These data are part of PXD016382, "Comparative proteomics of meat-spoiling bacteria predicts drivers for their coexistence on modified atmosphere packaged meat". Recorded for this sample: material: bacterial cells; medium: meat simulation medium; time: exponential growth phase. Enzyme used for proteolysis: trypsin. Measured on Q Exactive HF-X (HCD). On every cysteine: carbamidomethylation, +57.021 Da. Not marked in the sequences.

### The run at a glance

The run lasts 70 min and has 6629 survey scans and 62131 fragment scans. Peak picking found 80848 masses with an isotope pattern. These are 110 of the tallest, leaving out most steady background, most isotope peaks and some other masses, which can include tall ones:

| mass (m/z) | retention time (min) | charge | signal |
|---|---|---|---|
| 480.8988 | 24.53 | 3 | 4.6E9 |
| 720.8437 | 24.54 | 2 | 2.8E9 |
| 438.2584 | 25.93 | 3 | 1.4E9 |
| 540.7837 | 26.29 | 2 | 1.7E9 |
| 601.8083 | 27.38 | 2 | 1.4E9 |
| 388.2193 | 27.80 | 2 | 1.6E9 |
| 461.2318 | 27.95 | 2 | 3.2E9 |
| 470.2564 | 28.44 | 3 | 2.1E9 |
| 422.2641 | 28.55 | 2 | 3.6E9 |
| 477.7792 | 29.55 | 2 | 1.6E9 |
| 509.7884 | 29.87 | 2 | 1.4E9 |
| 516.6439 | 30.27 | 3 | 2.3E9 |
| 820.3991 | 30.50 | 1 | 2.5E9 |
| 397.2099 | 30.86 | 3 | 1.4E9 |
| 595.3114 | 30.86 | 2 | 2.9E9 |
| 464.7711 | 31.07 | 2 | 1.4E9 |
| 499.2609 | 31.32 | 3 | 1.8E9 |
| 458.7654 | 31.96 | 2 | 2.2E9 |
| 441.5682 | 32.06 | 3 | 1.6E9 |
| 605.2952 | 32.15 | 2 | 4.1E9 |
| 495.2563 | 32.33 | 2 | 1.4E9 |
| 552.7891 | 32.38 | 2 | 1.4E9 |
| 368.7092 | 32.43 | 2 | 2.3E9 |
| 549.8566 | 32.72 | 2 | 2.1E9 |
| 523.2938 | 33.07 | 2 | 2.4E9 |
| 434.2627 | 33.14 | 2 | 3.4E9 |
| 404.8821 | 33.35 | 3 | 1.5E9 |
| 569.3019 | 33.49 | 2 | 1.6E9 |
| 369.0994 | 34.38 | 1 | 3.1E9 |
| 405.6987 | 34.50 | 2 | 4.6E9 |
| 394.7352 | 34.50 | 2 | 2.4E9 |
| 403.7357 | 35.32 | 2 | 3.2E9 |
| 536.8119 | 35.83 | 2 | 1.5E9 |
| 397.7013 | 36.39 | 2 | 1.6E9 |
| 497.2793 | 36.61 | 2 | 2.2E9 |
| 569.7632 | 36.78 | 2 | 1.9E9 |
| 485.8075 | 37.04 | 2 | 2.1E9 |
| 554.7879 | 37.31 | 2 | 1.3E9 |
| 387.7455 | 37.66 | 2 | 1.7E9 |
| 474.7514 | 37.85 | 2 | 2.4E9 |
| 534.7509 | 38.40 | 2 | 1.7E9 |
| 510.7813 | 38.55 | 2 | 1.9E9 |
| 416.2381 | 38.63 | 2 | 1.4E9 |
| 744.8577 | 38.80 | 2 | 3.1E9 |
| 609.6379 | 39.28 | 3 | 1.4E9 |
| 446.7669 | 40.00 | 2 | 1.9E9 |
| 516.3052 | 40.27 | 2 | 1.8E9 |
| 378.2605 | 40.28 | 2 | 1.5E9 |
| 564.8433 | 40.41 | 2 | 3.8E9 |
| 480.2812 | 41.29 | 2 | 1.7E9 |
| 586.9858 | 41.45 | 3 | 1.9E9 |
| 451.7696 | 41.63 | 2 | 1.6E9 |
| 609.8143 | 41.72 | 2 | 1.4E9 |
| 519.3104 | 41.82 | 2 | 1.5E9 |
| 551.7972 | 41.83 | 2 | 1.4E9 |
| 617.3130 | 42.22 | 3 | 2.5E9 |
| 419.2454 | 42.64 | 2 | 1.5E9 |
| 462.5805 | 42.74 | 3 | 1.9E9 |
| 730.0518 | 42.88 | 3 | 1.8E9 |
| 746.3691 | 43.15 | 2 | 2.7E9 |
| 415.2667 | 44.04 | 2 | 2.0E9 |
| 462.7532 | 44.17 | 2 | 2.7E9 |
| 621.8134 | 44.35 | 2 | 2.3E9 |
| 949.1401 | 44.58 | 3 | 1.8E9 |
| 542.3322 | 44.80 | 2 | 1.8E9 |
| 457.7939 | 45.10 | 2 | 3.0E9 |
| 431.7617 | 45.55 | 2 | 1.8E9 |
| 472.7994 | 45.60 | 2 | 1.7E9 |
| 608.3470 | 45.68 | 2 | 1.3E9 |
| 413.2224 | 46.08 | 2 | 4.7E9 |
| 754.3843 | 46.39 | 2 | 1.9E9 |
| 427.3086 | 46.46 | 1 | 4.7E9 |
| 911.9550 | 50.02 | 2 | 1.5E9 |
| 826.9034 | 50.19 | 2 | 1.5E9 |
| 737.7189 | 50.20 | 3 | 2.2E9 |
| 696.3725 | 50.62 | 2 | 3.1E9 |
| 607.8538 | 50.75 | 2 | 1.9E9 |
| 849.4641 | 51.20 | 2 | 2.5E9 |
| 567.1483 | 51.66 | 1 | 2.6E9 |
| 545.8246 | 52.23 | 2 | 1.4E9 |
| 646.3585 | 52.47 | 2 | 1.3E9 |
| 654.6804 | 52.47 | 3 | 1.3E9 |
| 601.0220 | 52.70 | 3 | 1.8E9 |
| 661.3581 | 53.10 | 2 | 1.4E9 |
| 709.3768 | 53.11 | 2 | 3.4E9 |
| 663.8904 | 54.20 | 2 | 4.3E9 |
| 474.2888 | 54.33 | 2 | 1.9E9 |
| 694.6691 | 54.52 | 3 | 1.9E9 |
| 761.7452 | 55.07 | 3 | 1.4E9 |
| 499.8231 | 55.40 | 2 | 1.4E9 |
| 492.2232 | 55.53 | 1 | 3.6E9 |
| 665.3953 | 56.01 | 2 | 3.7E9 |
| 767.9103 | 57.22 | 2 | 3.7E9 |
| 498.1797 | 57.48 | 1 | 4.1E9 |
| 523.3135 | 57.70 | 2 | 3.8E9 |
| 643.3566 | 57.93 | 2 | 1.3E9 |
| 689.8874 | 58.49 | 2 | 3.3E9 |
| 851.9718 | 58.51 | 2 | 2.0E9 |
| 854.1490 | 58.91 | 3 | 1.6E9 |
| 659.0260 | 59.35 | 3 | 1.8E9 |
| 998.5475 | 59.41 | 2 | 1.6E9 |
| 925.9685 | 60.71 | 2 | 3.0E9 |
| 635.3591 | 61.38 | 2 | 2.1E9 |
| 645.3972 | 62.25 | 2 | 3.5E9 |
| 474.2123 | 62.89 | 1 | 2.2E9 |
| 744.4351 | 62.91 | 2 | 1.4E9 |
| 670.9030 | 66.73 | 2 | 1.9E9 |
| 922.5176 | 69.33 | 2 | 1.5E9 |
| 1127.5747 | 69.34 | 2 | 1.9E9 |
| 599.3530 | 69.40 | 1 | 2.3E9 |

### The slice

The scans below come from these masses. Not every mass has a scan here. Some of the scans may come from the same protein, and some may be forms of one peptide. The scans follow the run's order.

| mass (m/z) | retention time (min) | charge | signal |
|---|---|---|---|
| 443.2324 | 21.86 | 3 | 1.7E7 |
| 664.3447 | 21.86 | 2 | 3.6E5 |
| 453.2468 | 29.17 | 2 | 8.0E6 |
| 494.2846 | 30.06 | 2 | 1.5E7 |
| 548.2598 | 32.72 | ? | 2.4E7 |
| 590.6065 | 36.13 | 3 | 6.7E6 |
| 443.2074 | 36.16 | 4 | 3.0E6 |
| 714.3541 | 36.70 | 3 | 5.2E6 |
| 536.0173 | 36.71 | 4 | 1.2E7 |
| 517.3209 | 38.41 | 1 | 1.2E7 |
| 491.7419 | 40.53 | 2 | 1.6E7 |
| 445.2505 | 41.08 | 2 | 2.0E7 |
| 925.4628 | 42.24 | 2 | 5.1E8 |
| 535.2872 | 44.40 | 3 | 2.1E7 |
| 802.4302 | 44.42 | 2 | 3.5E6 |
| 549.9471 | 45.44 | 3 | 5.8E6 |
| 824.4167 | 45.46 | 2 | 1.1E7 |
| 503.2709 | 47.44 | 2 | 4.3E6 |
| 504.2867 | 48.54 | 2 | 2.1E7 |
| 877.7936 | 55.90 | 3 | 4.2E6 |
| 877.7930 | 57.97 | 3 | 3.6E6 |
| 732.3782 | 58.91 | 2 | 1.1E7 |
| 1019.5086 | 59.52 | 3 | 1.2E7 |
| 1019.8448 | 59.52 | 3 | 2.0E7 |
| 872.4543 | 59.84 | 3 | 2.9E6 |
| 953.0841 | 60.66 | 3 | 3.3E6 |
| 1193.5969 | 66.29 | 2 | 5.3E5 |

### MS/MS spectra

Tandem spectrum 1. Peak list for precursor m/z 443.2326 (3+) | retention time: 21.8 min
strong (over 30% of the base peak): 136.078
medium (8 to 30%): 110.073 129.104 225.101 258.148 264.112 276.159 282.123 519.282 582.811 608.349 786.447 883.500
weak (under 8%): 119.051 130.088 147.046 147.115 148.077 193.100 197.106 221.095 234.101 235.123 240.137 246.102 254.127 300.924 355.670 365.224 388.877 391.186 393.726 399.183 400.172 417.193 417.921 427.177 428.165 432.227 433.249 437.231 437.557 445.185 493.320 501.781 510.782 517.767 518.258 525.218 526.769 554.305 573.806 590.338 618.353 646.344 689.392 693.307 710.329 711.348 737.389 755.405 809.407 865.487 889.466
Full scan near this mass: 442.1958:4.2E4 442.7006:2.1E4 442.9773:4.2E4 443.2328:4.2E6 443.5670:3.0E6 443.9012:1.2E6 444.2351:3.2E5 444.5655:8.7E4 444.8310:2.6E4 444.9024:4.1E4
Peak labels:
110.073	immonium H
129.104	y1-H2O
130.088	y1-NH3
136.078	immonium Y
147.115	y1
193.100	a2
197.106	int(SH-CO)
221.095	b2
225.101	int(SH)
235.123	int(HP)
258.148	y2-H2O
264.112	int(GSH-H2O)
276.159	y2
282.123	int(GSH)
355.670	b7++
365.224	int(PPAV)
388.877	y11+++
391.186	y3
393.726	y7++
417.193	a4
427.177	b4-H2O
433.249	y8-H2O++
437.231	prec-H2O+++
437.557	prec-NH3+++
445.185	b4
493.320	int(PPAVK)
501.781	y9-H2O++
510.782	y9++
517.767	b10-H2O++
518.258	b10-NH3++
519.282	y4
526.769	b10++
554.305	y10++
573.806	y11-H2O++
582.811	y11++
608.349	int(PPAVKD)
618.353	y5
689.392	y6
710.329	b7
786.447	y7
809.407	b8
865.487	y8-H2O
883.500	y8
Putative IDs:
1. YGSHPPAVKDEK (99%)

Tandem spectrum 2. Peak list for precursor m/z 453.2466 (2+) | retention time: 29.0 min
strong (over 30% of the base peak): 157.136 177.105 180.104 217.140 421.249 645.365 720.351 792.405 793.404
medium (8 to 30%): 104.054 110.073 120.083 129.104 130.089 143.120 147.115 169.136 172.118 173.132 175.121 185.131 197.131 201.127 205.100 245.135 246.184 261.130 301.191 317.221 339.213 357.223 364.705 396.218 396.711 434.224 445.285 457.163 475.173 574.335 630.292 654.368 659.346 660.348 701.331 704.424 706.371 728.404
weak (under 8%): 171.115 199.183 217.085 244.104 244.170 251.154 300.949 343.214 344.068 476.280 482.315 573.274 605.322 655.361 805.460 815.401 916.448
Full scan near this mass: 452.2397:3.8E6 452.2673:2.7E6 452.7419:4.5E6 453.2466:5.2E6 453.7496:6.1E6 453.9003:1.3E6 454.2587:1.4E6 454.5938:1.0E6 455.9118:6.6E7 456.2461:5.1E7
Peak labels:
104.054	immonium M
129.104	y1-H2O
130.089	y1-NH3
147.115	y1
197.131	b2-CH4SO
261.130	b2
317.221	y3
364.705	y7-CH4SO++
396.711	y7++
421.249	prec-CH4SO++
445.285	y4
574.335	y5
645.365	y6
728.404	y7-CH4SO
792.405	y7
Putative IDs:
1. LM[+15.9949]AEQGLK (99%)

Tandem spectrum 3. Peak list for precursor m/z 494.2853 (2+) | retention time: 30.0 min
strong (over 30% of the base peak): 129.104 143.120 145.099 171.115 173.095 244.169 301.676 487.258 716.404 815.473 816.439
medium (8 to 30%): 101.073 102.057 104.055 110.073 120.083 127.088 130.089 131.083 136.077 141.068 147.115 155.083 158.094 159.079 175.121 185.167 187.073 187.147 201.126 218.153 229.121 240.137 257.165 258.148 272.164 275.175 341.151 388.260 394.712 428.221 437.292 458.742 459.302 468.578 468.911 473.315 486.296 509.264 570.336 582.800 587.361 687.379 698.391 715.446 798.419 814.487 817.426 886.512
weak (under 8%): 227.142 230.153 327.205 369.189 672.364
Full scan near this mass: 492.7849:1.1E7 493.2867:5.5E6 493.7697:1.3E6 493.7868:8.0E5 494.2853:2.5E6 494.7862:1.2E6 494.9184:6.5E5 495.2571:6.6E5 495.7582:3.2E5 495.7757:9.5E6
Peak labels:
101.073	immonium Q
102.057	immonium E
129.104	y1-H2O
130.089	y1-NH3
145.099	a2
147.115	y1
155.083	b2-H2O
173.095	b2
230.153	y4++
244.169	a3
257.165	y2-H2O
258.148	y2-NH3
272.164	b3
275.175	y2
388.260	y3
428.221	int(AVEQ)
459.302	y4
570.336	y5-NH3
587.361	y5
698.391	y6-H2O
716.404	y6
815.473	y7
886.512	y8
Putative IDs:
1. TAVEQAIQK (99%)

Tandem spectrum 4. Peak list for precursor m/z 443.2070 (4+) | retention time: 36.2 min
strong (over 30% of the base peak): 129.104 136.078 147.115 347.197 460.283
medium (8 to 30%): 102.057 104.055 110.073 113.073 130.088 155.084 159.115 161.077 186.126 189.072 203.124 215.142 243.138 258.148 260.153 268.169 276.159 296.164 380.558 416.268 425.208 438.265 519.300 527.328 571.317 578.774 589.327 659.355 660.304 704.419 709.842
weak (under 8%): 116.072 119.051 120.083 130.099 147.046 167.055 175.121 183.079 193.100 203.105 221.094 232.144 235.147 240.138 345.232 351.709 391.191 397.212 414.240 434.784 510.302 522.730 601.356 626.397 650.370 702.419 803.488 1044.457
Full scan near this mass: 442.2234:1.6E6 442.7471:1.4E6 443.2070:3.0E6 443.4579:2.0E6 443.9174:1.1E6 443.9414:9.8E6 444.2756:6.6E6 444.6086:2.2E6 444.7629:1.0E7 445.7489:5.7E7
Peak labels:
102.057	immonium E
104.055	immonium M
110.073	immonium H
129.104	y1-H2O
130.088	y1-NH3
136.078	immonium Y
147.115	y1
193.100	a2
221.094	b2
258.148	y2-H2O
276.159	y2
391.191	y3
578.774	y9++
660.304	y10++
709.842	y11++
Putative IDs:
1. YGMVYIDRDEHDEK (90%)

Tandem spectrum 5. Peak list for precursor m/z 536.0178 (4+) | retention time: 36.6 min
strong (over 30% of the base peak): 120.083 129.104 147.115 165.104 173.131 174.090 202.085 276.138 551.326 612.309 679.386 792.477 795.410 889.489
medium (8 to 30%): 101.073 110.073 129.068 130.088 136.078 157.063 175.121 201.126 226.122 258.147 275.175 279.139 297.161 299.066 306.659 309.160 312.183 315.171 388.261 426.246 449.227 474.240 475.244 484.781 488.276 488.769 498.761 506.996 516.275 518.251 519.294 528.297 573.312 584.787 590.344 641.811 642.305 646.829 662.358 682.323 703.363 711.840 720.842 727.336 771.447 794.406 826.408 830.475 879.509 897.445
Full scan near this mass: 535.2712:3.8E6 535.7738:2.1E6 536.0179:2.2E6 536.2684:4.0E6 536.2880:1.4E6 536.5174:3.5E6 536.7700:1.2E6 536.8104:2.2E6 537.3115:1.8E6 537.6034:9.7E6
Peak labels:
101.073	immonium Q
110.073	immonium H
120.083	immonium F
136.078	immonium Y
175.121	y1
226.122	int(PGA)
276.138	y6+++
306.659	y4++
312.183	y2
449.227	y7++
474.240	int(PGATF)
475.244	y3
498.761	y8++
573.312	b6
584.787	y10++
612.309	y4
641.811	y11++
711.840	y13-H2O++
720.842	y13++
727.336	y5
826.408	y6
897.445	y7
Putative IDs:
1. VPGATFQGTNGDVAVDHYHR (99%)

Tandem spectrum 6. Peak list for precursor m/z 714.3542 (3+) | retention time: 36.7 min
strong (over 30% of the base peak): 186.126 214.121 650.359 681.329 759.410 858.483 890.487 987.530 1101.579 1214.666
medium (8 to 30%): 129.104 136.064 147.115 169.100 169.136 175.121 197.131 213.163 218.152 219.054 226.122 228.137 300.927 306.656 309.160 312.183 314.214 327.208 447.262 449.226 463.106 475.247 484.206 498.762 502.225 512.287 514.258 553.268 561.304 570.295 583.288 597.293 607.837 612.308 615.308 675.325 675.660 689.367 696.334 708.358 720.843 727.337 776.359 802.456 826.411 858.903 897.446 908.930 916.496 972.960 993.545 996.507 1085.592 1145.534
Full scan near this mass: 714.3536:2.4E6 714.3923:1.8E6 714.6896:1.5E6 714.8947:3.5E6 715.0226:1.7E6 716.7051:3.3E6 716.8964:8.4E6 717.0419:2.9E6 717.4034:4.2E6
The same neutral mass as scan 5, at another charge and at about the same time. Shared peaks include that scan's y4, y4++, y5, y6, y7, y7++, y8++ and y13++.
Peak labels:
169.136	a2
175.121	y1
197.131	b2
306.656	y4++
312.183	y2
449.226	y7++
475.247	y3
498.762	y8++
612.308	y4
681.329	y19+++
708.358	prec-H2O+++
720.843	y13++
727.337	y5
776.359	y14-NH3++
826.411	y6
897.446	y7
908.930	y16++
972.960	y18++
996.507	y8
1145.534	b12
Putative IDs:
1. VPGATFQGTNGDVAVDHYHR (99%)
Looks chimeric with: AAAENIVPNTTGAAK/2 at m/z 714.39, with y1 147.115, b3 214.121, y2 218.152, y5 447.262, b6 570.295, y8 759.410, y9 858.483

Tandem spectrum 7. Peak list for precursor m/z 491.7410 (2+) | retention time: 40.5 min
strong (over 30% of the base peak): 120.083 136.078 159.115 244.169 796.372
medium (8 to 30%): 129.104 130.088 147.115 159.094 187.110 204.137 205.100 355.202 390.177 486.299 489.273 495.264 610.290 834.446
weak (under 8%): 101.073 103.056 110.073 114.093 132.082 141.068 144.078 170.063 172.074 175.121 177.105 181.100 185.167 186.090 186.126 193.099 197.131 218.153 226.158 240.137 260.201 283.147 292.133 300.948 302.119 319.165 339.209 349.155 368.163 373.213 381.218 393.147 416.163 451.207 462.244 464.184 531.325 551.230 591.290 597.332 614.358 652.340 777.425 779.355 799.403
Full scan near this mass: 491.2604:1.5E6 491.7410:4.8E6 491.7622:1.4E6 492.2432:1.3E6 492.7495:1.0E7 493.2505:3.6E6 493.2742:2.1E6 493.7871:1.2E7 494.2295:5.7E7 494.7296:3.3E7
Peak labels:
129.104	y1-H2O
130.088	y1-NH3
136.078	immonium Y
147.115	y1
159.094	immonium W
159.115	a2
187.110	b2
218.153	y2
302.119	int(WD)
349.155	int(NYA)
381.218	y3
390.177	y6-NH3++
393.147	int(DNY)
416.163	int(WDN)
464.184	int(DNYA)
495.264	y4
610.290	y5
796.372	y6
Putative IDs:
1. SVWDNYAK (99%)
Looks chimeric with: FGYQIEPK/2 at m/z 491.26, with b2 205.100, y2 244.169, b3 368.163, y3 373.213, y4 486.299, y5 614.358, y6 777.425, y7 834.446

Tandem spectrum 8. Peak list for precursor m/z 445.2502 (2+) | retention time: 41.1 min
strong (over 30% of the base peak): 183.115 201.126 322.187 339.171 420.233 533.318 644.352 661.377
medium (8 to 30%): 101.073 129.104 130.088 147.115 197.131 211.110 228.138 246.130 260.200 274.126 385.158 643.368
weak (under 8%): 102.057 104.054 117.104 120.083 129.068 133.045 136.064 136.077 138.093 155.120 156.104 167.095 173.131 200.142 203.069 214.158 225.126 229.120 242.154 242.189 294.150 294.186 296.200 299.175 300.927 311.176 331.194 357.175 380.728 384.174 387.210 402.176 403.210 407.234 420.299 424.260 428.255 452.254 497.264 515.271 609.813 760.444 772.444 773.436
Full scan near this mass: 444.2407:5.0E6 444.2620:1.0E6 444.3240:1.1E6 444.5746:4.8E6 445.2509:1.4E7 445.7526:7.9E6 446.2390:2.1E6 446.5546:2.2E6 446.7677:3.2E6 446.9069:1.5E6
Peak labels:
101.073	immonium Q
102.057	a1
129.104	y1-H2O
130.088	y1-NH3
133.045	immonium C(cam)
147.115	y1
200.142	int(VQ-CO)
201.126	a2
211.110	b2-H2O
214.158	int(QI-CO)
228.138	int(VQ)
229.120	b2
242.154	int(QI)
242.189	y2-H2O
246.130	int(IC-CO)
260.200	y2
274.126	int(IC)
331.194	y5++
339.171	b3-H2O
380.728	y6++
387.210	int(ICL)
403.210	y3-NH3
420.233	y3
452.254	b4-H2O
515.271	int(QICL)
533.318	y4
644.352	y5-NH3
661.377	y5
760.444	y6
Putative IDs:
1. EVQICLK (99%)

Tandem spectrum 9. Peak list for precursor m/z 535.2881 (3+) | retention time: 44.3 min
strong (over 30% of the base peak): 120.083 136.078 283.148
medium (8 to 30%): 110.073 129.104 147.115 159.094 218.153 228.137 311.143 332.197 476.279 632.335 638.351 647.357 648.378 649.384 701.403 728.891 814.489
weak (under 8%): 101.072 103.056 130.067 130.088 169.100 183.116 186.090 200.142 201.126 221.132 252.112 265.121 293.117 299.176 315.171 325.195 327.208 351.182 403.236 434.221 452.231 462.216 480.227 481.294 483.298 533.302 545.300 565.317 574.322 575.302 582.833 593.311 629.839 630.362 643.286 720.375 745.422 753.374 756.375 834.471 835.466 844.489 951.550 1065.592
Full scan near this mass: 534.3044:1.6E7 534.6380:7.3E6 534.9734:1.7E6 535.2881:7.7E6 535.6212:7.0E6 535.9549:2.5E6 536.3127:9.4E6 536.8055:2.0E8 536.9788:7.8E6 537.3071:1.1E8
Peak labels:
110.073	immonium H
120.083	immonium F
129.104	y1-H2O
130.088	y1-NH3
136.078	immonium Y
147.115	y1
186.090	int(AN)
200.142	y2-H2O
201.126	y2-NH3
218.153	y2
228.137	int(NL)
252.112	int(NH)
265.121	int(YE-CO)
283.148	a2
293.117	int(YE)
299.176	int(IAN)
311.143	b2
315.171	y3-NH3
332.197	y3
351.182	int(VNH)
403.236	y4
452.231	b7++
476.279	y9++
480.227	int(EVNH)
533.302	y10++
574.322	y11-NH3++
582.833	y11++
630.362	y6
638.351	y12-H2O++
647.357	y12++
701.403	y7
720.375	y13-NH3++
728.891	y13++
814.489	y8
951.550	y9
1065.592	y10
Putative IDs:
1. FYEVNHIANLANAK (99%)

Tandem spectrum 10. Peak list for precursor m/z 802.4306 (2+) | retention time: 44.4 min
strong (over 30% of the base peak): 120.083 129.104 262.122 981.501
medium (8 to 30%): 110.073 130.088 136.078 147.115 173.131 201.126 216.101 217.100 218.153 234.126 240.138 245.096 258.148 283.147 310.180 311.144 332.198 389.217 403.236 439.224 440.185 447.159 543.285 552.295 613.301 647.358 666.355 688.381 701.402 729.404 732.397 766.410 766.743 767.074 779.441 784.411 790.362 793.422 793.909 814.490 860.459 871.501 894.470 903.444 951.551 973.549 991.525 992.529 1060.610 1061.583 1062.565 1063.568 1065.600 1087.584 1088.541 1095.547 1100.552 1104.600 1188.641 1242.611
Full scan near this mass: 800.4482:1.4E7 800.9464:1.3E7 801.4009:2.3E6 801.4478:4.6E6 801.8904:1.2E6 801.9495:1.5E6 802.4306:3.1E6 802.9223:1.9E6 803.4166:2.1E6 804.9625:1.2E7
Same neutral mass as scan 9, at another charge and at about the same time. Shared peaks include scan 9's y2, y3, y4, y7, y8, y9, y10 and y12++.
Peak labels:
110.073	immonium H
120.083	immonium F
129.104	y1-H2O
130.088	y1-NH3
136.078	immonium Y
147.115	y1
201.126	y2-NH3
218.153	y2
283.147	a2
311.144	b2
332.198	y3
403.236	y4
440.185	b3
647.358	y12++
701.402	y7
790.362	b6
793.422	prec-H2O++
793.909	prec-NH3++
814.490	y8
903.444	b7
951.551	y9
1065.600	y10
1088.541	b9
Putative IDs:
1. FYEVNHIANLANAK (99%)

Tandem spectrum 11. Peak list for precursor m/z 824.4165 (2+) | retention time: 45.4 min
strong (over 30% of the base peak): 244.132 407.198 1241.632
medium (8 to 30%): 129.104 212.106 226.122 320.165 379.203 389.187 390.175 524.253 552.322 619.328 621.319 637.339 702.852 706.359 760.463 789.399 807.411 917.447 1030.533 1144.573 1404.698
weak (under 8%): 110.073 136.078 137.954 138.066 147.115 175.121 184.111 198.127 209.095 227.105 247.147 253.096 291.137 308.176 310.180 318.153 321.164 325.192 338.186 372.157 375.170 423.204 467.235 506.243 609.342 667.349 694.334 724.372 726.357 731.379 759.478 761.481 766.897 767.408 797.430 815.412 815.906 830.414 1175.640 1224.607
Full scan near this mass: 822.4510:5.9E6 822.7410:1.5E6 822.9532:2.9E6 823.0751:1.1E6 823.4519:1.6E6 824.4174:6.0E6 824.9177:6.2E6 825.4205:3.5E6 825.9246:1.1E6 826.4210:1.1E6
Peak labels:
136.078	immonium Y
175.121	y1
184.111	int(PN-CO)
212.106	int(PN)
226.122	b2-H2O
227.105	b2-NH3
244.132	b2
325.192	int(PNL)
338.186	y2
375.170	int(YPN)
379.203	a3
389.187	b3-H2O
390.175	b3-NH3
407.198	b3
552.322	y4
621.319	y10++
667.349	y5
694.334	y11-NH3++
702.852	y11++
731.379	b6
766.897	y12++
815.412	prec-H2O++
815.906	prec-NH3++
830.414	y6
917.447	y7
1030.533	y8
1144.573	y9
1224.607	y10-NH3
1241.632	y10
1404.698	y11
Putative IDs:
1. DKYPNLSYDTIYR (99%)

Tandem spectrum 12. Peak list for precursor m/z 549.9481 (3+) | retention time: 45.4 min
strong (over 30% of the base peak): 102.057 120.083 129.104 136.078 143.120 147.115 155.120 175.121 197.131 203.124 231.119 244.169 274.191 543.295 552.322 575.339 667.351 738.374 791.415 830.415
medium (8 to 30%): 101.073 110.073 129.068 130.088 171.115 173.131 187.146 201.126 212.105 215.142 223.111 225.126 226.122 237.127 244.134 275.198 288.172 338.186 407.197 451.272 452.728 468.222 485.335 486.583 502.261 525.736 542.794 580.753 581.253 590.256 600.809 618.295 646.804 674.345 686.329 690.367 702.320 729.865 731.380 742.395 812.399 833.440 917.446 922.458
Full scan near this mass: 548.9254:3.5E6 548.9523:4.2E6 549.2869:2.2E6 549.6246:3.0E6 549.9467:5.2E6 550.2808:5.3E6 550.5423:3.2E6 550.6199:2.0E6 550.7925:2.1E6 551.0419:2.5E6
The same neutral mass as scan 11, at another charge and at about the same time. Shared peaks include that scan's b3, b6, y1, y2, y4, y5, y6 and y7.
Peak labels:
136.078	immonium Y
175.121	y1
226.122	b2-H2O
244.134	b2
338.186	y2
407.197	b3
451.272	y3
552.322	y4
618.295	b5
667.351	y5
731.380	b6
812.399	y6-H2O
830.415	y6
917.446	y7
Putative IDs:
1. DKYPNLSYDTIYR (99%)

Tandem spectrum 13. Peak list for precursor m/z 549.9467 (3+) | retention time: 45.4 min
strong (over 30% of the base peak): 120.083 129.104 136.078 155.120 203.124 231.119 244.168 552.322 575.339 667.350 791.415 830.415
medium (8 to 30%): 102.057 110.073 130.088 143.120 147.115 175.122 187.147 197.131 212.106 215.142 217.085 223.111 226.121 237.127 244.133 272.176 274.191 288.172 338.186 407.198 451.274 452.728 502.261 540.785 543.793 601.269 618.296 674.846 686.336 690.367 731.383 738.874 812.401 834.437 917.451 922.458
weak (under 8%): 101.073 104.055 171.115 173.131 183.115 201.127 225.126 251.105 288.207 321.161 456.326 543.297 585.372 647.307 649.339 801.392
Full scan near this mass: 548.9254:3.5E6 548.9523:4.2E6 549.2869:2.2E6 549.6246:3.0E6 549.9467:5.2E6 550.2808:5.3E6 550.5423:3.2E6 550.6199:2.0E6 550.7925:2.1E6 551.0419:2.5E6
The same neutral mass as scan 11, in a different charge state and at about the same time. The peaks in common include scan 11's b3, b6, y1, y2, y4, y5, y6 and y7.
Peak labels:
136.078	immonium Y
175.122	y1
226.121	b2-H2O
244.133	b2
321.161	y2-NH3
338.186	y2
407.198	b3
451.274	y3
552.322	y4
601.269	b5-NH3
618.296	b5
647.307	b11-NH3++
649.339	y5-H2O
667.350	y5
731.383	b6
801.392	b7-NH3
812.401	y6-H2O
830.415	y6
917.451	y7
Putative IDs:
1. DKYPNLSYDTIYR (99%)

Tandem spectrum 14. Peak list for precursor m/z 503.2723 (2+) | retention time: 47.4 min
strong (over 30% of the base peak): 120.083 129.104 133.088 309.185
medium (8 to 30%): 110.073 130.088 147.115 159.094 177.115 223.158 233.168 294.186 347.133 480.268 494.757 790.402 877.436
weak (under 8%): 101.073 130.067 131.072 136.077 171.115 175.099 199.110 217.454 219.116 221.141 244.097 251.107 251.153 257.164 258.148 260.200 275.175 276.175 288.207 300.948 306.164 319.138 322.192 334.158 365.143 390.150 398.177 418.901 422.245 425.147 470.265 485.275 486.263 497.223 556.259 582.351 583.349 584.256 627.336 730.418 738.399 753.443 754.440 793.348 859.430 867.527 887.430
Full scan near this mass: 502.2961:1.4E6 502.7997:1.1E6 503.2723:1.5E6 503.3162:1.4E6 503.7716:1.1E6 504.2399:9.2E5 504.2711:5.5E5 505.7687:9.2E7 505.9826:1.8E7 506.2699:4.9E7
Peak labels:
120.083	immonium F
129.104	y1-H2O
130.088	y1-NH3
136.077	immonium Y
147.115	y1
159.094	immonium W
199.110	b2-NH3
276.175	y2-H2O
294.186	y2
398.177	int(SYF)
480.268	y3
494.757	prec-NH3++
497.223	int(YFW)
584.256	int(SYFW)
627.336	y4
790.402	y5
859.430	b6
877.436	y6
Putative IDs:
1. KSYFWFK (99%)

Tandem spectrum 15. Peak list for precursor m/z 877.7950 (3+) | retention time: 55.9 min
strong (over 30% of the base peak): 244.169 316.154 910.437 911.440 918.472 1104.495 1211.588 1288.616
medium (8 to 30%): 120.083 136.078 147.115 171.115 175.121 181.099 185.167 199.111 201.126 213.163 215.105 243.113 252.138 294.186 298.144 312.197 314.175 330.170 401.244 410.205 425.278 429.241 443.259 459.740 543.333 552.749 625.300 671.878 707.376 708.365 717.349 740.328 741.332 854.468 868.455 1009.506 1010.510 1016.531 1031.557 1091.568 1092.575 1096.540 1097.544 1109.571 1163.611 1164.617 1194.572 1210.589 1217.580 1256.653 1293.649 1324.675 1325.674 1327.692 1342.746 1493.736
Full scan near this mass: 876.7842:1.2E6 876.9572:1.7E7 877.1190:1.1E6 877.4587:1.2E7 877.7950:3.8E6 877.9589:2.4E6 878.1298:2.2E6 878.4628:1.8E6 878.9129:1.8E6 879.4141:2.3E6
Peak labels:
136.078	immonium Y
147.115	y1
294.186	int(PTI-H2O)
312.197	int(PTI)
330.170	int(LSE)
459.740	y8++
552.749	b10++
671.878	y12++
717.349	b6
854.468	y8-CH4SO
918.472	y8
1031.557	y9
1104.495	b10
1217.580	b11
1288.616	b12
1342.746	y12
Putative IDs:
1. ATMHYLSENGIAPTILPGDM[+15.9949]ELLK with an M+1 precursor (80%)
2. ATMHYLSENGIAPTILP[+15.9949]GDMELLK with an M+1 precursor (10%)
Positional isomers that this scan does not fully resolve.

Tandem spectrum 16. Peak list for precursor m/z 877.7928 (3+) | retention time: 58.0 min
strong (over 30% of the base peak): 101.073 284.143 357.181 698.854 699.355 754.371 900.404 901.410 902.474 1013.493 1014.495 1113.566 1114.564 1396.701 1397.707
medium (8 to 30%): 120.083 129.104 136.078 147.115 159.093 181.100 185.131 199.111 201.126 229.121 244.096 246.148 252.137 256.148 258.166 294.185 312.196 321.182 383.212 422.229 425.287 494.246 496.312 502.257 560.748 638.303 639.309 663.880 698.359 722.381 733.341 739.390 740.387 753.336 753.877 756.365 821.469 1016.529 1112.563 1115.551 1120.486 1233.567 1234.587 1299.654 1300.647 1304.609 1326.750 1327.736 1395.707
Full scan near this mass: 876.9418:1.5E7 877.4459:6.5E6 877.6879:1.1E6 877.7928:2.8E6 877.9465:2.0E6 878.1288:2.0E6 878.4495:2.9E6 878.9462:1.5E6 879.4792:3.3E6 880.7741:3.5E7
Peak labels:
129.104	y1-H2O
136.078	immonium Y
147.115	y1
560.748	b10++
663.880	y12++
733.341	b6
902.474	y8
1120.486	b10
1233.567	b11
1304.609	b12
1326.750	y12
Putative IDs:
1. ATM[+15.9949]HYLSENGIAPTILPGDMELLK with an M+1 precursor (85%)

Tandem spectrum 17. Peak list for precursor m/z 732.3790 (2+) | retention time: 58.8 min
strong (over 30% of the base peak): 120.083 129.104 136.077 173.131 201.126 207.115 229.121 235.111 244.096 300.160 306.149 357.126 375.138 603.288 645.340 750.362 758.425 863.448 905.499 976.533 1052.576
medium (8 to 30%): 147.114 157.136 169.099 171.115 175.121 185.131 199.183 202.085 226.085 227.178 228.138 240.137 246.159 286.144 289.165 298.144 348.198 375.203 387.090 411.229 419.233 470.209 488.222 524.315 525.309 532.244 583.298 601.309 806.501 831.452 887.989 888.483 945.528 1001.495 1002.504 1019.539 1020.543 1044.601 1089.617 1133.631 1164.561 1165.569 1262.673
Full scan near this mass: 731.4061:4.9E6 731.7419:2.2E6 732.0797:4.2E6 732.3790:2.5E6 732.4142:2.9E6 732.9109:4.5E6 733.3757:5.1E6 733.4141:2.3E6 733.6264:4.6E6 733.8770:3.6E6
Peak labels:
120.083	immonium F
175.121	y1
226.085	b2-H2O
244.096	b2
289.165	y2
357.126	b3-H2O
375.138	b3
470.209	b4-H2O
488.222	b4
583.298	b5-H2O
601.309	b5
603.288	y5
750.362	y6
863.448	y7
976.533	y8
1089.617	y9
Putative IDs:
1. ENMLLLFANENR (99%)

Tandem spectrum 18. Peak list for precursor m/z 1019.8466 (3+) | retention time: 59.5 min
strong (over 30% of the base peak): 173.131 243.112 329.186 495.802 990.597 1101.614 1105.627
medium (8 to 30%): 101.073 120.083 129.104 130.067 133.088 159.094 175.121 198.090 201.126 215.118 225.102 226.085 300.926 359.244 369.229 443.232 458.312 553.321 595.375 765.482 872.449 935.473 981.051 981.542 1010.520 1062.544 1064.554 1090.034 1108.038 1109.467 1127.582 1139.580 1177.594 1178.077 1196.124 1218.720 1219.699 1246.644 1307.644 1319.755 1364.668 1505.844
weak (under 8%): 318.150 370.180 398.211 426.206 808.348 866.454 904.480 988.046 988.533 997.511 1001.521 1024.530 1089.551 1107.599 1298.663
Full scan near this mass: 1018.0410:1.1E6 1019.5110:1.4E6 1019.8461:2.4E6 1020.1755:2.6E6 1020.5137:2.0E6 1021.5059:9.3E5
Peak labels:
101.073	immonium Q
159.094	immonium W
173.131	a2
175.121	y1
201.126	b2
215.118	int(QN-CO)
243.112	int(QN)
329.186	b3
359.244	y3
426.206	b4-NH3
443.232	b4
458.312	y4
495.802	y9++
553.321	y10++
595.375	y5
765.482	y7
990.597	y9
1062.544	y18++
1105.627	y10
1177.594	y20++
1218.720	y11
1307.644	y22++
1319.755	y12
1364.668	y23++
1505.844	y13
Putative IDs:
1. TVQNPYTETTDWDWTIDPQGLHVALR with an M+1 precursor (99%)

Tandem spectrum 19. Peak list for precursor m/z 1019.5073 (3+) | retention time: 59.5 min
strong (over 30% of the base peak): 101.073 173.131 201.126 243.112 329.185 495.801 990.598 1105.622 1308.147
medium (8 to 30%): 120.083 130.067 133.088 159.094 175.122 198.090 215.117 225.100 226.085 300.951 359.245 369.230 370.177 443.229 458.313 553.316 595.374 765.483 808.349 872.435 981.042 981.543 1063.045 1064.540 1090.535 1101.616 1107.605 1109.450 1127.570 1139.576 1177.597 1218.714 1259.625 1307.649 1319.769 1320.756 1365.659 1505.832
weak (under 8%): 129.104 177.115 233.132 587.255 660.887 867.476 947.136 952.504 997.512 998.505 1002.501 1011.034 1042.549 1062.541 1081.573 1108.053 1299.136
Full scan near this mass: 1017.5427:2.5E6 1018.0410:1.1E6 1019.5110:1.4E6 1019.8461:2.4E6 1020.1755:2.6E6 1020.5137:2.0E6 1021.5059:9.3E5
Peak labels:
101.073	immonium Q
159.094	immonium W
173.131	a2
175.122	y1
201.126	b2
215.117	int(QN-CO)
243.112	int(QN)
329.185	b3
359.245	y3
443.229	b4
458.313	y4
495.801	y9++
553.316	y10++
595.374	y5
765.483	y7
990.598	y9
1062.541	y18++
1063.045	y18++ 13C
1105.622	y10
1177.597	y20++
1218.714	y11
1299.136	y22-NH3++
1307.649	y22++
1308.147	y22++ 13C
1319.769	y12
1505.832	y13
Putative IDs:
1. TVQNPYTETTDWDWTIDPQGLHVALR (99%)

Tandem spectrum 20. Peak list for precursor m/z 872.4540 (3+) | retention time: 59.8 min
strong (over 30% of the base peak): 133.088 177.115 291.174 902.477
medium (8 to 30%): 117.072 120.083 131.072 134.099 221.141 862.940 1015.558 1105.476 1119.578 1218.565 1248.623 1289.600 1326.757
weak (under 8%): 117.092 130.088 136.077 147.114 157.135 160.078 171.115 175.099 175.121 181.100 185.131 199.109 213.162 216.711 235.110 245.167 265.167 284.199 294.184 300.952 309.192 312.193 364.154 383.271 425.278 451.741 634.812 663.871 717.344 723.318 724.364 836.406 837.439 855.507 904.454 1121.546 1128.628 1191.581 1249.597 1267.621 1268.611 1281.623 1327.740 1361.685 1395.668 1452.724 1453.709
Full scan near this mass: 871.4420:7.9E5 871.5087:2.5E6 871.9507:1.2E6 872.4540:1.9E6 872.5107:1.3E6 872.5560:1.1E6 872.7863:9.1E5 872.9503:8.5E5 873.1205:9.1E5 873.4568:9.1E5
Peak labels:
130.088	y1-NH3
136.077	immonium Y
147.114	y1
294.184	int(PTI-H2O)
312.193	int(PTI)
425.278	int(PTIL)
451.741	y8++
663.871	y12++
717.344	b6
902.477	y8
1015.558	y9
1105.476	b10
1128.628	y10
1218.565	b11
1289.600	b12
1326.757	y12
Putative IDs:
1. ATMHYLSEN[+0.9840]GIAPTILPGDMELLK (85%)

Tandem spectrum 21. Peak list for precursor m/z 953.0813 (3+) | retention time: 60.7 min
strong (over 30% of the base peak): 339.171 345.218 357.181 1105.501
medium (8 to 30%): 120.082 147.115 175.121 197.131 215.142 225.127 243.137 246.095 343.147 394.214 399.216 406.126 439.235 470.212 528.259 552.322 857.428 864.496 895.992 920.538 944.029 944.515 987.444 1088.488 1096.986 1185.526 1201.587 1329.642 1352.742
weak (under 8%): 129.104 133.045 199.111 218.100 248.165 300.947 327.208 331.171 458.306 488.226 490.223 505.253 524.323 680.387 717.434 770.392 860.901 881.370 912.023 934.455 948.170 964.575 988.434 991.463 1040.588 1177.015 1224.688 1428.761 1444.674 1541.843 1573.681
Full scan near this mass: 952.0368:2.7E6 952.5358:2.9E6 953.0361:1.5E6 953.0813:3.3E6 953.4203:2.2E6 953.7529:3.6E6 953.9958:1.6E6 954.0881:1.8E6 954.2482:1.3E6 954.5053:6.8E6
Peak labels:
120.082	immonium F
133.045	immonium C(cam)
175.121	y1
215.142	a2
218.100	int(NM-CO)
225.127	b2-H2O
243.137	b2
246.095	int(NM)
339.171	b3-H2O
343.147	int(PMN)
357.181	b3
399.216	y3
406.126	int(NMC)
470.212	b4-H2O
488.226	b4
528.259	y4
770.392	y6
860.901	y14++
987.444	y8
991.463	y16++
1088.488	y9
1096.986	y18-NH3++
1105.501	y18++
1177.015	y19-NH3++
1185.526	y19++
1201.587	y10
1329.642	y11
1444.674	y12
Putative IDs:
1. EINMCPMNFFEDQLTGCEIESHR (90%)
Looks chimeric with: LPNNLQM[+15.9949]LVFSATIPTK/2 at m/z 952.03, with y1 147.115, y2 248.165, y3 345.218, b4 439.235, y4 458.306, b5 552.322, b6 680.387, y8 864.496

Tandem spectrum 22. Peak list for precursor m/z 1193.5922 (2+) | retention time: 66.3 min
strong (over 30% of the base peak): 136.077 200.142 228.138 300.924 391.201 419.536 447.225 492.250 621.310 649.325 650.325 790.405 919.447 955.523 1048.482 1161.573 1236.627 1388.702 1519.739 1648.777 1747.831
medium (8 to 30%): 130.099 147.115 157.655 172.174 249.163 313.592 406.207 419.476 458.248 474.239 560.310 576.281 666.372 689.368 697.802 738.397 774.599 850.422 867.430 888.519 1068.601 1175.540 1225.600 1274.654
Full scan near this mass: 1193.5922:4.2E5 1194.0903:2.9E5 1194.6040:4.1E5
Peak labels:
136.077	immonium Y
147.115	y1
200.142	a2
228.138	b2
391.201	b3
447.225	y4
474.239	b4-H2O
492.250	b4
560.310	y5
621.310	b5-H2O
738.397	b6
790.405	y7
867.430	b7
919.447	y8
1048.482	y9
1161.573	y10
1225.600	b10
1274.654	y11
1388.702	y12
1519.739	y13
1648.777	y14
1747.831	y15
Putative IDs:
1. NIYTFVEMNILEETELNGEK (99%)

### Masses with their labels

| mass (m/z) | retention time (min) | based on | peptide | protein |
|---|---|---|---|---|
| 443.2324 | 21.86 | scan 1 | YGSHPPAVKDEK | Glycoside hydrolase family 1 protein (A0AAW9JXT4) |
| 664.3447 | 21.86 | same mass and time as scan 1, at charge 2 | YGSHPPAVKDEK | Glycoside hydrolase family 1 protein (A0AAW9JXT4) |
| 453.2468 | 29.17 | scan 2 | LM[+15.9949]AEQGLK | Glycoside hydrolase family 1 protein (A0AAW9JXT4) |
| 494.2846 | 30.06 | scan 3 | TAVEQAIQK | Fur family transcriptional regulator (A0AAW9K0D1) |
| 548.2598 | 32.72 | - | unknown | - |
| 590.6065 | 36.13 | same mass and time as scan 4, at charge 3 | YGMVYIDRDEHDEK | Glycoside hydrolase family 1 protein (A0AAW9JXT4) |
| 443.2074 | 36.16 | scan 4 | YGMVYIDRDEHDEK | Glycoside hydrolase family 1 protein (A0AAW9JXT4) |
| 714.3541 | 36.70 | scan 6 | VPGATFQGTNGDVAVDHYHR | Glycoside hydrolase family 1 protein (A0AAW9JXT4) |
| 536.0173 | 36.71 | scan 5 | VPGATFQGTNGDVAVDHYHR | Glycoside hydrolase family 1 protein (A0AAW9JXT4) |
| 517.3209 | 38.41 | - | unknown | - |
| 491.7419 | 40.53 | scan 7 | SVWDNYAK | Glycoside hydrolase family 1 protein (A0AAW9JXT4) |
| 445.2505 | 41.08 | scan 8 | EVQICLK | Fur family transcriptional regulator (A0AAW9K0D1) |
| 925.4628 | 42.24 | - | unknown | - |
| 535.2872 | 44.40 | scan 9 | FYEVNHIANLANAK | Glycoside hydrolase family 1 protein (A0AAW9JXT4) |
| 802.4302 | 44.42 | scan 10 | FYEVNHIANLANAK | Glycoside hydrolase family 1 protein (A0AAW9JXT4) |
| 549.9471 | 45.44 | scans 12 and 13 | DKYPNLSYDTIYR | Fur family transcriptional regulator (A0AAW9K0D1) |
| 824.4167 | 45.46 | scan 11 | DKYPNLSYDTIYR | Fur family transcriptional regulator (A0AAW9K0D1) |
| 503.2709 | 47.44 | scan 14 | KSYFWFK | Glycoside hydrolase family 1 protein (A0AAW9JXT4) |
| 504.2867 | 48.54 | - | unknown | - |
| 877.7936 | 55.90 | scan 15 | ATMHYLSENGIAPTILPGDM[+15.9949]ELLK with an M+1 precursor (site uncertain) | Glycoside hydrolase family 1 protein (A0AAW9JXT4) |
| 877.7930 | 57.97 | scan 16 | ATM[+15.9949]HYLSENGIAPTILPGDMELLK with an M+1 precursor | Glycoside hydrolase family 1 protein (A0AAW9JXT4) |
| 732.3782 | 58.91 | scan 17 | ENMLLLFANENR | Fur family transcriptional regulator (A0AAW9K0D1) |
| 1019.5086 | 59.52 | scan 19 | TVQNPYTETTDWDWTIDPQGLHVALR | Glycoside hydrolase family 1 protein (A0AAW9JXT4) |
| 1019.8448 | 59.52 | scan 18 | TVQNPYTETTDWDWTIDPQGLHVALR with an M+1 precursor | Glycoside hydrolase family 1 protein (A0AAW9JXT4) |
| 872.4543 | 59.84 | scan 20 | ATMHYLSEN[+0.9840]GIAPTILPGDMELLK | Glycoside hydrolase family 1 protein (A0AAW9JXT4) |
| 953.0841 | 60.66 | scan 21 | EINMCPMNFFEDQLTGCEIESHR | Fur family transcriptional regulator (A0AAW9K0D1) |
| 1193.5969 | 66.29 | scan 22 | NIYTFVEMNILEETELNGEK | Fur family transcriptional regulator (A0AAW9K0D1) |

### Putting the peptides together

- Scans 1, 2, 4, 5, 6, 7, 9, 10, 14, 15, 16, 18, 19 and 20: 9 peptides of Glycoside hydrolase family 1 protein (RAK27_02390, A0AAW9JXT4). These scans cover residues 36-63, 70-77, 181-192, 194-207, 267-290, 341-366, 443-456 and 464-470 of its 480 residues.
- Scans 3, 8, 11, 12, 13, 17, 21 and 22: 6 peptides of Fur family transcriptional regulator (RAK27_04890, A0AAW9K0D1). These scans cover residues 2-10, 23-34, 40-79 and 104-126 of its 139 residues.